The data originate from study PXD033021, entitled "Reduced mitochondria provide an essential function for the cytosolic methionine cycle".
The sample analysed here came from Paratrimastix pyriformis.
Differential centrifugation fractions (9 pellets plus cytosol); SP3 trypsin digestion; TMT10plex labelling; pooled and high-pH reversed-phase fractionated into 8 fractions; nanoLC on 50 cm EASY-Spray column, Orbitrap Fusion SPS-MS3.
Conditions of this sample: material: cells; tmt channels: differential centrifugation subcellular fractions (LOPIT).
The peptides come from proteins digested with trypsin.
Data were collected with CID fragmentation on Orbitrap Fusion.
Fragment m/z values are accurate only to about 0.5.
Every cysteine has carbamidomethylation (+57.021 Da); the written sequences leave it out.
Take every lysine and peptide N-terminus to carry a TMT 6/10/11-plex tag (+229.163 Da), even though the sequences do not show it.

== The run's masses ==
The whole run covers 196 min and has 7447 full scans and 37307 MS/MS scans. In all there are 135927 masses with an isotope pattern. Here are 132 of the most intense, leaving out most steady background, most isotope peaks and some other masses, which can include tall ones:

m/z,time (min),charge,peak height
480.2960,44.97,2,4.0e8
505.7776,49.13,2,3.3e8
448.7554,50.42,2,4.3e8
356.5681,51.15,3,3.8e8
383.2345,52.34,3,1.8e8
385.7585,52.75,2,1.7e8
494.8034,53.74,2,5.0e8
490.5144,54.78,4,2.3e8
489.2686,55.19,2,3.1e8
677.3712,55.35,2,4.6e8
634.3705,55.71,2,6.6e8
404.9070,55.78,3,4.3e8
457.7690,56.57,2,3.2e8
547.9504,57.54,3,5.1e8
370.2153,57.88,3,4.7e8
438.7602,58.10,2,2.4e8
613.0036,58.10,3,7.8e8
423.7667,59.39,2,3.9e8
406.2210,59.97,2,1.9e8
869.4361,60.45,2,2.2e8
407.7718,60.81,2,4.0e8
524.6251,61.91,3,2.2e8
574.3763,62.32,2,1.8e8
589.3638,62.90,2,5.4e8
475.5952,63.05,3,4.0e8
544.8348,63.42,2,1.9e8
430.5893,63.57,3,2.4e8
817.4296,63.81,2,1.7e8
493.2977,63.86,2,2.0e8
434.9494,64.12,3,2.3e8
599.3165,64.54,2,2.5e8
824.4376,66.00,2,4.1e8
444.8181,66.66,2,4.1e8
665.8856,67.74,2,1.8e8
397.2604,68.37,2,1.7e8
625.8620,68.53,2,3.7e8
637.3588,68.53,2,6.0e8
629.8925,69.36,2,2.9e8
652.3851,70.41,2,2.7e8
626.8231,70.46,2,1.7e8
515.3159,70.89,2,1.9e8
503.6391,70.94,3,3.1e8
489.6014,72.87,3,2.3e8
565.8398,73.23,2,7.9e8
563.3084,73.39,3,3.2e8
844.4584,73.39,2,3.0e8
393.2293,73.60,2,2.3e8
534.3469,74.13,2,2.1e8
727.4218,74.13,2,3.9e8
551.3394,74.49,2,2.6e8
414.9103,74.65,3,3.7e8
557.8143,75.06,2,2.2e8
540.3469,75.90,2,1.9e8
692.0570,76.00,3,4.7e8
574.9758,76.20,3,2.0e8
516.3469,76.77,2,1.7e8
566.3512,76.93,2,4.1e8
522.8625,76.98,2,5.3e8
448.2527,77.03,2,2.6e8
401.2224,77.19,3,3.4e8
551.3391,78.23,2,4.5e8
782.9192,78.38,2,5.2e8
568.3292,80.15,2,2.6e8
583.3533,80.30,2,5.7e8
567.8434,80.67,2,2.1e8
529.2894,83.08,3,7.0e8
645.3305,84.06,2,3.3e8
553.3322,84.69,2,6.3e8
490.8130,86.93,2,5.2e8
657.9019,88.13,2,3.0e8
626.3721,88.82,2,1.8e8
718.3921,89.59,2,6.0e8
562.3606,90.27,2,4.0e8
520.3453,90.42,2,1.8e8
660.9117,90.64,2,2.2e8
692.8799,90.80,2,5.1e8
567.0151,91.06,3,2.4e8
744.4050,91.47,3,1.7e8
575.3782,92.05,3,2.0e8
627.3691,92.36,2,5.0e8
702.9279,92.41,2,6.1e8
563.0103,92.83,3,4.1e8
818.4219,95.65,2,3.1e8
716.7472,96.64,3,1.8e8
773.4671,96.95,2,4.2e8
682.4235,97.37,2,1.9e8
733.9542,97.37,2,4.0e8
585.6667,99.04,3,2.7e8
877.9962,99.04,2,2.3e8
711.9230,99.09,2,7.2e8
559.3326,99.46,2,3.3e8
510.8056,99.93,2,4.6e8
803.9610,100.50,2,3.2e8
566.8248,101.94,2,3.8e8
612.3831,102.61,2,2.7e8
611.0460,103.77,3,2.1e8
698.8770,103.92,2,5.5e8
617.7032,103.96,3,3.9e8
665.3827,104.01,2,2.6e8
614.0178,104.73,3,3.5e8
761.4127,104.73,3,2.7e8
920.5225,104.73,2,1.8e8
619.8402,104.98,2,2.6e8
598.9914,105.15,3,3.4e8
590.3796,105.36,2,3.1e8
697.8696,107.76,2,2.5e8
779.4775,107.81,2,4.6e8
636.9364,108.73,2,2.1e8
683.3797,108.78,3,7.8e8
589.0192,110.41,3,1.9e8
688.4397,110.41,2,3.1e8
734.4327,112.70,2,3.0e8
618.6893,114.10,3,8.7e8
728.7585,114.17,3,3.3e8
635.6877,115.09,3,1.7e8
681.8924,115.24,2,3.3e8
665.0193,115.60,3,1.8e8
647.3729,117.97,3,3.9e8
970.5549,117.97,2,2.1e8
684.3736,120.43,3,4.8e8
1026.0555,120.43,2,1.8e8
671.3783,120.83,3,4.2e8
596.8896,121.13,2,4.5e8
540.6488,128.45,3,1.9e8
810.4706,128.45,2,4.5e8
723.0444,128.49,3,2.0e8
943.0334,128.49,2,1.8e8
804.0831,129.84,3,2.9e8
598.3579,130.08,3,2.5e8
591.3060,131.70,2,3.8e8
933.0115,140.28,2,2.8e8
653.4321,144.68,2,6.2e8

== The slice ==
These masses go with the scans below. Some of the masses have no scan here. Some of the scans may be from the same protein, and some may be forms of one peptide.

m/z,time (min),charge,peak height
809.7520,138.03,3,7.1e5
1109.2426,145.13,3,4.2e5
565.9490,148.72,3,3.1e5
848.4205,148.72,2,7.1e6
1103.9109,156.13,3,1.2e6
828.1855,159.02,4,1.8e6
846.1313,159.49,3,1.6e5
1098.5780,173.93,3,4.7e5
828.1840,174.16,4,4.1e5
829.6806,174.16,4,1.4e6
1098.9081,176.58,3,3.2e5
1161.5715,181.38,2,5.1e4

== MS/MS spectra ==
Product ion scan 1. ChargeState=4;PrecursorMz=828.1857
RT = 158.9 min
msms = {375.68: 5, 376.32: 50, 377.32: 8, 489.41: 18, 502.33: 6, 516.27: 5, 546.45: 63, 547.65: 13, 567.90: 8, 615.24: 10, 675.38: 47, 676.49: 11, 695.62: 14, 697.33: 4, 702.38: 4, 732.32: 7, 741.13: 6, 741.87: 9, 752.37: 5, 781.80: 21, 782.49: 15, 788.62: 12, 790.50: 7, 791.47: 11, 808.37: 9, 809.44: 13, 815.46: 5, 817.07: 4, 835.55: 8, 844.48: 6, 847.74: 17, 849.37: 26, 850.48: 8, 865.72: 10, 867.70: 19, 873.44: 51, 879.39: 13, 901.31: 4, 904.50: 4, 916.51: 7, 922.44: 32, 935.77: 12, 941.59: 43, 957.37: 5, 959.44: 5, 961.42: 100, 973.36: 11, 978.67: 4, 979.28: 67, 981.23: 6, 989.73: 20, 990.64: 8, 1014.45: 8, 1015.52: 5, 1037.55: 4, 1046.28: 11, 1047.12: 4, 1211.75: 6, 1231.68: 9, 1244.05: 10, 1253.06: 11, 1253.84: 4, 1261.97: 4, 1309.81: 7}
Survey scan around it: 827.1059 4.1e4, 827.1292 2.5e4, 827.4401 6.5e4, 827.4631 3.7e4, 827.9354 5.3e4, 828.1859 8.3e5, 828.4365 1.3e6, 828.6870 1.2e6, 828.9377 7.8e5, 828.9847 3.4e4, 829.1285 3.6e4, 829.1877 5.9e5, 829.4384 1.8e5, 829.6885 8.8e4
What it could be:
1) SGAAVSM(ox)PGMMDTVLNLGLNDTTIEGLK - 0.80
2) SGAAVSMPGM(ox)MDTVLNLGLNDTTIEGLK - 0.15
Too few site-determining ions to place the modification firmly.
Source protein: Pyruvate, phosphate dikinase (PPDK, A0SNX6)
Marked peaks (top candidate): 376.32 y1; 377.32 y1 13C; 489.41 y2; 516.27 b4; 546.45 y3; 567.90 b10^2; 615.24 b5; 675.38 y4; 676.49 y4 13C; 695.62 y11^2; 702.38 b6; 788.62 y5; 847.74 b15^2; 849.37 b7; 850.48 b7 13C; 865.72 y14^2; 904.50 b16^2; 961.42 b17^2; 989.73 b18^2; 1046.28 b19^2

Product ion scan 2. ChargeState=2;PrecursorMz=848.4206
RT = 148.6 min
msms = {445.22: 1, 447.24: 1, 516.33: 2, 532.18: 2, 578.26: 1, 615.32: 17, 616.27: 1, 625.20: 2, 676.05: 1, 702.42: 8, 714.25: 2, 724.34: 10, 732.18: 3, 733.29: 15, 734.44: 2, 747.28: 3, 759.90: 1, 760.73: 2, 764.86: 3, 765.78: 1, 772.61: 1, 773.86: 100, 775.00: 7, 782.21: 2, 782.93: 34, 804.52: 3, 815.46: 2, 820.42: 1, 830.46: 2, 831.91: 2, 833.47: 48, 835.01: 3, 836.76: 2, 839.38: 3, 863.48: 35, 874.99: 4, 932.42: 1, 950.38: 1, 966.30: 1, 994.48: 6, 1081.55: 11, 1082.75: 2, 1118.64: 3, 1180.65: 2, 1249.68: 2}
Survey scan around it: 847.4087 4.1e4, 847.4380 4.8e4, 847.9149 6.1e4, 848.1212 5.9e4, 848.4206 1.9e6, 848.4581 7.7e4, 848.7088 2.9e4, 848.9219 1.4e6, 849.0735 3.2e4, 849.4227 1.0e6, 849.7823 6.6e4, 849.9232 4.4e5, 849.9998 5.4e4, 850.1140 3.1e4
What it could be:
1) SGAAVSMPGMMDTVL - 0.99
Source protein: Pyruvate, phosphate dikinase (PPDK, A0SNX6)
Marked peaks: 447.24 y4; 516.33 b4; 615.32 b5; 616.27 b5 13C; 702.42 b6; 815.46 b7-H2O; 833.47 b7; 839.38 prec-H2O^2; 863.48 y8; 994.48 y9; 1081.55 y10; 1118.64 b10; 1249.68 b11

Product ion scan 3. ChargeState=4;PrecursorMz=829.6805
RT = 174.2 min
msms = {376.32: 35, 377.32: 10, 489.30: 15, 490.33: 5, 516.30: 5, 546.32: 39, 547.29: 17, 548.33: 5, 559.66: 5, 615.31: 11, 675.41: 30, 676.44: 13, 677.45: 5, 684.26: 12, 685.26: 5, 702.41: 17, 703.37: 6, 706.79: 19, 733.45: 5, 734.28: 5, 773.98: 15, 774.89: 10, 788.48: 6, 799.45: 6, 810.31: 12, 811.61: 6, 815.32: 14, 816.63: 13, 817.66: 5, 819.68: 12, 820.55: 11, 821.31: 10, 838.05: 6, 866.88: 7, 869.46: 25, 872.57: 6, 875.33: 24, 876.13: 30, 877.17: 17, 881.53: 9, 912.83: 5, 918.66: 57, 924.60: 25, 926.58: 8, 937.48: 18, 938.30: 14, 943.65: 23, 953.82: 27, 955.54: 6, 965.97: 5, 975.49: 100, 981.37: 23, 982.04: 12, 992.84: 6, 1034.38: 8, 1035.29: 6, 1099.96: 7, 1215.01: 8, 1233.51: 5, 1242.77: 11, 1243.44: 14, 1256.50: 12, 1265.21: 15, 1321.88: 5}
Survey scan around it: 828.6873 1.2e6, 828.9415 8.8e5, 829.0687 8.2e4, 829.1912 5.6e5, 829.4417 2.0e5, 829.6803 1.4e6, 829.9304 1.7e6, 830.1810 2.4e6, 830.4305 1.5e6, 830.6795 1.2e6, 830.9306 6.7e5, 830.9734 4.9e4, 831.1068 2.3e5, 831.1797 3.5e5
Against scan 2, this peptide measures about 1619.87 Da heavier. Shared peaks include scan 2's b4, b5 and b6.
What it could be:
1) SGAAVSMPGMMDTVLNLGLNDTTIEGLK, carrying a sodium ion in place of a proton (+21.982 Da) at an undetermined site - 0.90
Source protein: Pyruvate, phosphate dikinase (PPDK, A0SNX6)
Marked peaks: 376.32 y1; 377.32 y1 13C; 489.30 y2; 490.33 y2 13C; 516.30 b4; 546.32 y3; 547.29 y3 13C; 615.31 b5; 675.41 y4; 676.44 y4 13C; 702.41 b6; 703.37 b6 13C; 773.98 b14-H2O^2; 788.48 y5; 815.32 b7-H2O; 872.57 y6-NH3; 876.13 y14^2; 981.37 b18^2

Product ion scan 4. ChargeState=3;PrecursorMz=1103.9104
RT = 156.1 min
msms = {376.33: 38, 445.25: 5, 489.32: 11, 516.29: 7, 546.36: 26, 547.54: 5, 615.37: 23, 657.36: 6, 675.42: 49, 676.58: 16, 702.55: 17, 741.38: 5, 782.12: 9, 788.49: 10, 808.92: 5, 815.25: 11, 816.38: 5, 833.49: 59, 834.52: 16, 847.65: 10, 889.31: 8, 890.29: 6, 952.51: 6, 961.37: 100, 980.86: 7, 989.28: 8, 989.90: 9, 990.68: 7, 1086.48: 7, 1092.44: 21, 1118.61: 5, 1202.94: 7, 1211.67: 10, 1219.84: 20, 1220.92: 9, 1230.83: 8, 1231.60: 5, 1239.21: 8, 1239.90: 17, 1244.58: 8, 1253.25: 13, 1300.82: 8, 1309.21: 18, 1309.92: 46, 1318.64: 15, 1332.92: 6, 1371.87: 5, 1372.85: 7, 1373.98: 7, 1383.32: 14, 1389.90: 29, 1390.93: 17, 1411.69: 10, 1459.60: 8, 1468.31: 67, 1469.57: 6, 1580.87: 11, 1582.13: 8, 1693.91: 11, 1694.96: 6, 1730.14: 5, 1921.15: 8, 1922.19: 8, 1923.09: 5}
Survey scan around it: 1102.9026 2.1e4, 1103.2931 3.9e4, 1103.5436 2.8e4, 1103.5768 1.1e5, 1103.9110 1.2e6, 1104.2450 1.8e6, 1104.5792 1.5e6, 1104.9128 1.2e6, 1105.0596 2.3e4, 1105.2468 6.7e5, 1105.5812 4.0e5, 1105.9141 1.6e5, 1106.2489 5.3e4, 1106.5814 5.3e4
Against scan 3, the neutral mass is about 5.98 Da lighter. Shared peaks include that scan's b4, b5, b6, y1, y2, y3, y4 and y5.
What it could be:
1) SGAAVSMPGMM(ox)DTVLNLGLNDTTIEGLK - 0.80
2) SGAAVSMPGM(ox)MDTVLNLGLNDTTIEGLK - 0.20
Too few site-determining ions to place the modification firmly.
Source protein: Pyruvate, phosphate dikinase (PPDK, A0SNX6)
Marked peaks (top candidate): 376.33 y1; 445.25 b3; 489.32 y2; 516.29 b4; 546.36 y3; 547.54 y3 13C; 615.37 b5; 657.36 y4-H2O; 675.42 y4; 676.58 y4 13C; 702.55 b6; 782.12 b14-H2O^2; 788.49 y5; 808.92 y13^2; 833.49 b7; 834.52 b7 13C; 847.65 b15^2; 961.37 b17^2; 989.90 b18^2; 1118.61 b10; 1219.84 y9; 1220.92 y9 13C; 1239.21 y21^2; 1309.21 b24-H2O^2; 1318.64 b24^2; 1332.92 y10; 1371.87 y11-H2O; 1372.85 y11-NH3; 1373.98 b25-H2O^2; 1389.90 y11; 1390.93 y11 13C; 1580.87 b14; 1693.91 b15; 1694.96 b15 13C; 1730.14 y14; 1921.15 b17; 1922.19 b17 13C

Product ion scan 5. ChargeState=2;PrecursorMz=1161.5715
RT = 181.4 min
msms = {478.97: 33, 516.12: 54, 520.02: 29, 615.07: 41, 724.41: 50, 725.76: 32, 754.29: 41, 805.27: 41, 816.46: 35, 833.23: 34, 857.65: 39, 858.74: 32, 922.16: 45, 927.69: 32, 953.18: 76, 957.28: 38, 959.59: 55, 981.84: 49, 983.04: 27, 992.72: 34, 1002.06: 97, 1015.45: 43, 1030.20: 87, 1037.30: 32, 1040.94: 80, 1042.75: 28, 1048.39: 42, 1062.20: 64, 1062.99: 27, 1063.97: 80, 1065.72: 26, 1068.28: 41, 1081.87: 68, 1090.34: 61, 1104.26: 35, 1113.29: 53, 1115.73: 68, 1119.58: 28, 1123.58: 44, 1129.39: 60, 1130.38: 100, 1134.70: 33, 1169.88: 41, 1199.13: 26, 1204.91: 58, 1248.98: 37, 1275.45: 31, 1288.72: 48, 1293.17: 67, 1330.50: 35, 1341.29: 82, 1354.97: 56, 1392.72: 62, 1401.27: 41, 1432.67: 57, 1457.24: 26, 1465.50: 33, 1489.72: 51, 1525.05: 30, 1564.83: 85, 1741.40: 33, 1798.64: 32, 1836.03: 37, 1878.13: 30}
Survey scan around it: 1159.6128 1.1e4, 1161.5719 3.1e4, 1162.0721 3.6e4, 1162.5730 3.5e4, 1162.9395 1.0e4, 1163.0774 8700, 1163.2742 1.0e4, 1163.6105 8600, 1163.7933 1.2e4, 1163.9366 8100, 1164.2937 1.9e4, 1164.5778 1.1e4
What it could be:
1) SGAAVSMPGMMDTVLNLGLND - 0.75
2) none of these - 0.25
Source protein: Pyruvate, phosphate dikinase (PPDK, A0SNX6), if the peptide is right
Marked peaks: 857.65 y8; 959.59 a9; 1392.72 y13; 1489.72 y14; 1564.83 b14; 1878.13 y18

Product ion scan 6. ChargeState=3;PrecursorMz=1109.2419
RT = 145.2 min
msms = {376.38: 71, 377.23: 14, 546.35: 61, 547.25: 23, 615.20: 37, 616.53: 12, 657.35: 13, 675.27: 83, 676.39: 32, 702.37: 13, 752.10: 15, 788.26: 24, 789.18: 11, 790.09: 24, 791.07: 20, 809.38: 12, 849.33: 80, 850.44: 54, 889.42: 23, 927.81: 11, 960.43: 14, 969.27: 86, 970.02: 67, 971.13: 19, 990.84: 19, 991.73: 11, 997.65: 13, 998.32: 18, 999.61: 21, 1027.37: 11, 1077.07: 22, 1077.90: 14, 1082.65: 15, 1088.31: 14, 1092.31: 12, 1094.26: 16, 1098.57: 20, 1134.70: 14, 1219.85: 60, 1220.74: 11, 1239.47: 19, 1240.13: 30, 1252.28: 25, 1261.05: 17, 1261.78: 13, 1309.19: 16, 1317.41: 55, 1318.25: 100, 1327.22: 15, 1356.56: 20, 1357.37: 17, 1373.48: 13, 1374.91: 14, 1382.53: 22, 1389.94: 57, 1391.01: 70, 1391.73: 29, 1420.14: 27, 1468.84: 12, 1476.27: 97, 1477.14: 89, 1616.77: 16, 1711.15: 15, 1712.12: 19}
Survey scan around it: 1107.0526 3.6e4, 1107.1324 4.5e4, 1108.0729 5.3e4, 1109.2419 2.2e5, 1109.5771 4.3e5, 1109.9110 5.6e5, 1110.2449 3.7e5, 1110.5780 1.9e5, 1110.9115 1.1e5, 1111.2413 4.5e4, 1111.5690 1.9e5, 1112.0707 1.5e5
Compared with scan 3, the neutral mass is about 10.01 Da heavier. Recurring here: scan 3's b5, b6, y1, y3, y4 and y5.
What it could be:
1) SGAAVSM(ox)PGMM(ox)DTVLNLGLNDTTIEGLK - 0.60
2) SGAAVSM(ox)PGM(ox)MDTVLNLGLNDTTIEGLK - 0.35
3) SGAAVSMPGM(ox)M(ox)DTVLNLGLNDTTIEGLK - 0.05
Too few site-determining ions to place the modification firmly.
Source protein: Pyruvate, phosphate dikinase (PPDK, A0SNX6)
Marked peaks (top candidate): 376.38 y1; 377.23 y1 13C; 546.35 y3; 547.25 y3 13C; 615.20 b5; 657.35 y4-H2O; 675.27 y4; 676.39 y4 13C; 702.37 b6; 752.10 y12^2; 788.26 y5; 789.18 y5 13C; 849.33 b7; 850.44 b7 13C; 889.42 y6; 969.27 b17^2; 997.65 b18^2; 1219.85 y9; 1220.74 y9 13C; 1239.47 y21^2; 1317.41 b24-H2O^2; 1356.56 y23^2; 1391.01 b25^2; 1616.77 y13

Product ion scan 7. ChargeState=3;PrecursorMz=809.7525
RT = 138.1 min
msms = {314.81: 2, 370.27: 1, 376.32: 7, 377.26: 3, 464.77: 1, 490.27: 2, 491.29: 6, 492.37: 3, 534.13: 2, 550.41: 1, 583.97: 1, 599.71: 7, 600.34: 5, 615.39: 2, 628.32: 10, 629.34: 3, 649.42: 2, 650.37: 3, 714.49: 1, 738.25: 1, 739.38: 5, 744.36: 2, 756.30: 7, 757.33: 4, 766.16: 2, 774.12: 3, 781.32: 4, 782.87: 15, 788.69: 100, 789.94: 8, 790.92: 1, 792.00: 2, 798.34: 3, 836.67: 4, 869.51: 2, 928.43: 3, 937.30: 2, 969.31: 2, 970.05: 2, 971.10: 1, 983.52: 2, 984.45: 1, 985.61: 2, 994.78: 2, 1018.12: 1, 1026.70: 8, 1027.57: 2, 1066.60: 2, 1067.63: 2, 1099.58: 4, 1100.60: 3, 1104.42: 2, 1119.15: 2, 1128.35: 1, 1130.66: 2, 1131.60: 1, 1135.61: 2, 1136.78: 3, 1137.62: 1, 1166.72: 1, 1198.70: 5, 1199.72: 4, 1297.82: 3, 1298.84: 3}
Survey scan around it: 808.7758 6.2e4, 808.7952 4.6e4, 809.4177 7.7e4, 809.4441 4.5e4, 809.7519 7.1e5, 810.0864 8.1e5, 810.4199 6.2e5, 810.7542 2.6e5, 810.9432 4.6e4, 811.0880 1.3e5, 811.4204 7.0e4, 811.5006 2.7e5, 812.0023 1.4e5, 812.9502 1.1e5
What it could be:
1) FICMFGNVVM(ox)NIQHDK - 0.99
Source protein: Pyruvate, phosphate dikinase (PPDK, A0SNX6)
Marked peaks: 314.81 y3^2; 376.32 y1; 377.26 b1; 491.29 y2; 599.71 b8^2; 615.39 y8^2; 628.32 y3; 629.34 y3 13C; 650.37 b3; 739.38 y4-NH3; 756.30 y4; 757.33 y4 13C; 781.32 b4; 836.67 b12^2; 928.43 b5; 985.61 b6; 1026.70 b15^2; 1099.58 b7; 1100.60 b7 13C; 1198.70 b8; 1199.72 b8 13C; 1297.82 b9; 1298.84 b9 13C

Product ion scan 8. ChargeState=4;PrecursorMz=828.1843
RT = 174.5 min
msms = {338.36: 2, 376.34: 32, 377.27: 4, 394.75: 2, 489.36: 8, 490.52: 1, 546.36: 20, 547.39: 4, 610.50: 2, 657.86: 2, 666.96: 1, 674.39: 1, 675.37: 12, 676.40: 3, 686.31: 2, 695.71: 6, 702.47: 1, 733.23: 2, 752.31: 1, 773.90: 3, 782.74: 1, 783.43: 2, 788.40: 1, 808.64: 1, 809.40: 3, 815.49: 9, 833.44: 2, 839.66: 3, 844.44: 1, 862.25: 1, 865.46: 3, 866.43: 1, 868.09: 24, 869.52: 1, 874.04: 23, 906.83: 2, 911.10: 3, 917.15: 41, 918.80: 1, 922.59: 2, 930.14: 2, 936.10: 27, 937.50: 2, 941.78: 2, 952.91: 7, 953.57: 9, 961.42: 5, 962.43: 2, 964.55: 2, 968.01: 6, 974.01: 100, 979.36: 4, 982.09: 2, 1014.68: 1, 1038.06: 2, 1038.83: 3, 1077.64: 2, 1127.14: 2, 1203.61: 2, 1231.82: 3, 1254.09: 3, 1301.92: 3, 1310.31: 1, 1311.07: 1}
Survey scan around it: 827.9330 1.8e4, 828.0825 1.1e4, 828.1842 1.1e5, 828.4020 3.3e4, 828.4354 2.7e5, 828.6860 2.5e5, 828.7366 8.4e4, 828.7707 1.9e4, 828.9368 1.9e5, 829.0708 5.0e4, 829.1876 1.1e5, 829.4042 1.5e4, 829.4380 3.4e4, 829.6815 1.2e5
What it could be:
1) SGAAVSMPGMM(ox)DTVLNLGLNDTTIEGLK - 0.50
2) SGAAVSMPGM(ox)MDTVLNLGLNDTTIEGLK - 0.50
Too few site-determining ions to place the modification firmly.
Source protein: Pyruvate, phosphate dikinase (PPDK, A0SNX6)
Marked peaks (top candidate): 376.34 y1; 377.27 y1 13C; 489.36 y2; 490.52 y2 13C; 546.36 y3; 547.39 y3 13C; 675.37 y4; 676.40 y4 13C; 815.49 b7-H2O; 865.46 y14^2

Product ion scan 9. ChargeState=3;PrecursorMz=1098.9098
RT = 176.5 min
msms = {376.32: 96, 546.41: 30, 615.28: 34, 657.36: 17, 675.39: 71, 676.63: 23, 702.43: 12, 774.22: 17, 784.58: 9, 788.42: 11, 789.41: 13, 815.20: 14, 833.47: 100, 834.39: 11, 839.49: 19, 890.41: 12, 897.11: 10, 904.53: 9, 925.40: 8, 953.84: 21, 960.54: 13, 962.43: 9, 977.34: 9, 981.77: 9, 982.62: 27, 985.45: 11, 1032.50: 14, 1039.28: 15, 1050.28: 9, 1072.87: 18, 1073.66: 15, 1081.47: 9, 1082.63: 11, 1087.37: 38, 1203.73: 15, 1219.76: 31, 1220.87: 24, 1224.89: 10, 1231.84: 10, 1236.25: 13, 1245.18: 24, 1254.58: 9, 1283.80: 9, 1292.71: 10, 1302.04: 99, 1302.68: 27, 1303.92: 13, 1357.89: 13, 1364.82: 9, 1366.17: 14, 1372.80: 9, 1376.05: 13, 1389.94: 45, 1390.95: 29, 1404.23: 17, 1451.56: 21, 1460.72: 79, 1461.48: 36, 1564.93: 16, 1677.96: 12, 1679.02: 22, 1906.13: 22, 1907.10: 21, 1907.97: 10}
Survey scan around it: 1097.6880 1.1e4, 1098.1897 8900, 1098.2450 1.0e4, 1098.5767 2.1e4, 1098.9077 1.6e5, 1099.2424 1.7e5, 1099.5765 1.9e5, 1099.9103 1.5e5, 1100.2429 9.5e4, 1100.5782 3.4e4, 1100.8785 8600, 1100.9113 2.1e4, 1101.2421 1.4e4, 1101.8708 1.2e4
Compared with scan 3, the neutral mass is about 20.99 Da lighter. Shared peaks include scan 3's b5, b6, y1, y3, y4 and y5.
What it could be:
1) SGAAVSMPGMMDTVLN(deam)LGLNDTTIEGLK - 0.75
2) SGAAVSMPGMMDTVLNLGLN(deam)DTTIEGLK - 0.05
3) none of these - 0.20
Too few site-determining ions to place the modification firmly.
Source protein: Pyruvate, phosphate dikinase (PPDK, A0SNX6)
Marked peaks (top candidate): 376.32 y1; 546.41 y3; 615.28 b5; 657.36 y4-H2O; 675.39 y4; 702.43 b6; 788.42 y5; 833.47 b7; 834.39 b7 13C; 839.49 b15^2; 897.11 b16^2; 953.84 b17^2; 1203.73 b22^2; 1219.76 y9; 1220.87 y9 13C; 1231.84 y21^2; 1245.18 b23-H2O^2; 1254.58 b23^2; 1302.04 b24-H2O^2; 1364.82 b12; 1366.17 b25-H2O^2; 1372.80 y11-NH3; 1389.94 y11; 1390.95 y11 13C; 1564.93 b14; 1677.96 b15; 1906.13 b17; 1907.10 b17 13C

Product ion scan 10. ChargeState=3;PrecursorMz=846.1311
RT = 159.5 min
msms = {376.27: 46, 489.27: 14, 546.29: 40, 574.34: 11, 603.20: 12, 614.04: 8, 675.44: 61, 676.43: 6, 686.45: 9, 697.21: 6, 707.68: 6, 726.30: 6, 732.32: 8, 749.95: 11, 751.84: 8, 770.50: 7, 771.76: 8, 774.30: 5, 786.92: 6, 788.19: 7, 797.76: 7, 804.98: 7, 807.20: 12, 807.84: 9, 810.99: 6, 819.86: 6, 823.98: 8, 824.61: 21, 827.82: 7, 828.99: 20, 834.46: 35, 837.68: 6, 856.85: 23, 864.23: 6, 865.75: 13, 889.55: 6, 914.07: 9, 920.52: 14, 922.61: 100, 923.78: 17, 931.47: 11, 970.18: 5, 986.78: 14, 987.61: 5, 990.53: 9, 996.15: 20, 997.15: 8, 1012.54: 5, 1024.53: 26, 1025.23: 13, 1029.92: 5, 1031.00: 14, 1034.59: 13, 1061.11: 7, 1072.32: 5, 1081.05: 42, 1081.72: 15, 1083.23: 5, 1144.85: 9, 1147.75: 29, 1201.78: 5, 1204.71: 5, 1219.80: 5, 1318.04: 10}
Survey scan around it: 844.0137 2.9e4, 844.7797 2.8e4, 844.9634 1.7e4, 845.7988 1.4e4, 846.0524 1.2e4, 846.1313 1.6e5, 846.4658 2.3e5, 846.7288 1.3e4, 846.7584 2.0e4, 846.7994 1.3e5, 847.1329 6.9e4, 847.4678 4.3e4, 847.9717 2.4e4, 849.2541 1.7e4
Against scan 3, the neutral mass is about 779.32 Da lighter. The peaks in common include that scan's y1, y2, y3 and y4.
What it could be:
1) MMDTVLNLGLNDTTIEGLK - 0.99
Source protein: Pyruvate, phosphate dikinase (PPDK, A0SNX6)
Marked peaks: 376.27 y1; 489.27 y2; 546.29 y3; 603.20 b9^2; 675.44 y4; 676.43 y4 13C; 686.45 y11-H2O^2; 751.84 y12^2; 770.50 y5-H2O; 824.61 b13^2; 865.75 y14^2; 889.55 y6; 920.52 b6; 922.61 b15-H2O^2; 931.47 b15^2; 990.53 y7; 996.15 b16^2; 1024.53 b17^2; 1034.59 b7; 1081.05 b18^2; 1147.75 b8; 1204.71 b9; 1219.80 y9

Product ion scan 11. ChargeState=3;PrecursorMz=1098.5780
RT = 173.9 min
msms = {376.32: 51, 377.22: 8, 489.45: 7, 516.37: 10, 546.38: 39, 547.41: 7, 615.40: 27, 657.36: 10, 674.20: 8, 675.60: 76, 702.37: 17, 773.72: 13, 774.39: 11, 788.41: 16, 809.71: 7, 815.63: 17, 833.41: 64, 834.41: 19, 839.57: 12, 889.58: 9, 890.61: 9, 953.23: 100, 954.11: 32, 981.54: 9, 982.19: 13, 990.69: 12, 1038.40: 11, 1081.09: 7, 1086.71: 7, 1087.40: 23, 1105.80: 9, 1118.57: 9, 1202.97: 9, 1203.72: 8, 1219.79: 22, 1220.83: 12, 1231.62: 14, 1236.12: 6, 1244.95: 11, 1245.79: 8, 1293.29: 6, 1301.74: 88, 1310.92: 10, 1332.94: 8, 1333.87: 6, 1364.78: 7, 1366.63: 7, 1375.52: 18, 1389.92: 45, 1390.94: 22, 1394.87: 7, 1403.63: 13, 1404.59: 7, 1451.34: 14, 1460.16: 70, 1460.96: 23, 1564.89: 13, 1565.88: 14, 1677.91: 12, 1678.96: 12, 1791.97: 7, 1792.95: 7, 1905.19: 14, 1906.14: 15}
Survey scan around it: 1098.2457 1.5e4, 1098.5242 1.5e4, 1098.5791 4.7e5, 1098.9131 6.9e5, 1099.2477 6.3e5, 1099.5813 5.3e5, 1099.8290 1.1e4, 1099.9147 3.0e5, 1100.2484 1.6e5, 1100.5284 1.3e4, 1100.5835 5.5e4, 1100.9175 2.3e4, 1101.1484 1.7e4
Relative to scan 3, the neutral mass is about 21.98 Da lighter. The peaks in common include scan 3's b5, b6, b18^2, y1, y2, y3, y4 and y5.
What it could be:
1) SGAAVSMPGMMDTVLNLGLNDTTIEGLK - 0.99
Source protein: Pyruvate, phosphate dikinase (PPDK, A0SNX6)
Marked peaks: 376.32 y1; 377.22 y1 13C; 489.45 y2; 516.37 b4; 546.38 y3; 547.41 y3 13C; 615.40 b5; 657.36 y4-H2O; 675.60 y4; 702.37 b6; 788.41 y5; 833.41 b7; 834.41 b7 13C; 839.57 b15^2; 889.58 y6; 953.23 b17^2; 981.54 b18^2; 990.69 y7; 1038.40 b19^2; 1105.80 y8; 1118.57 b10; 1202.97 b22^2; 1219.79 y9; 1220.83 y9 13C; 1231.62 b11-H2O or y21^2; 1332.94 y10; 1333.87 y10 13C; 1364.78 b12; 1389.92 y11 or y24^2; 1403.63 b26^2; 1460.16 b27^2; 1564.89 b14; 1565.88 b14 13C; 1677.91 b15; 1678.96 b15 13C; 1791.97 b16; 1792.95 b16 13C; 1905.19 b17; 1906.14 b17 13C

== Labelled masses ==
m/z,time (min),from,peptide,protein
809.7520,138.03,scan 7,FICMFGNVVM(ox)NIQHDK,PPDK
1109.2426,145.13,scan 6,SGAAVSM(ox)PGMM(ox)DTVLNLGLNDTTIEGLK (site uncertain),PPDK
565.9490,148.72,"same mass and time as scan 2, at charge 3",SGAAVSMPGMMDTVL,PPDK
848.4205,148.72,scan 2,SGAAVSMPGMMDTVL,PPDK
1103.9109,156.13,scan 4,SGAAVSMPGMM(ox)DTVLNLGLNDTTIEGLK (site uncertain),PPDK
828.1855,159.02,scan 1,SGAAVSM(ox)PGMMDTVLNLGLNDTTIEGLK (site uncertain),PPDK
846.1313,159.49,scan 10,MMDTVLNLGLNDTTIEGLK,PPDK
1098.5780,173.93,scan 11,SGAAVSMPGMMDTVLNLGLNDTTIEGLK,PPDK
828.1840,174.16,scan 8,SGAAVSMPGMM(ox)DTVLNLGLNDTTIEGLK (site uncertain),PPDK
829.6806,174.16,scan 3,"SGAAVSMPGMMDTVLNLGLNDTTIEGLK and a sodium ion in place of a proton (+21.982 Da), position not fixed by the fragments",PPDK
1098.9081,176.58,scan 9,SGAAVSMPGMMDTVLN(deam)LGLNDTTIEGLK (site uncertain),PPDK
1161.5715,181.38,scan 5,SGAAVSMPGMMDTVLNLGLND (uncertain),"PPDK, if the peptide is right"

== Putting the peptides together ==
- Scans 1, 2, 3, 4, 6, 7, 8, 9, 10 and 11: 4 peptides of Pyruvate, phosphate dikinase (PPDK, A0SNX6). These scans cover residues 88-115 and 131-146 of its 878 residues. Scan 5 may belong here too.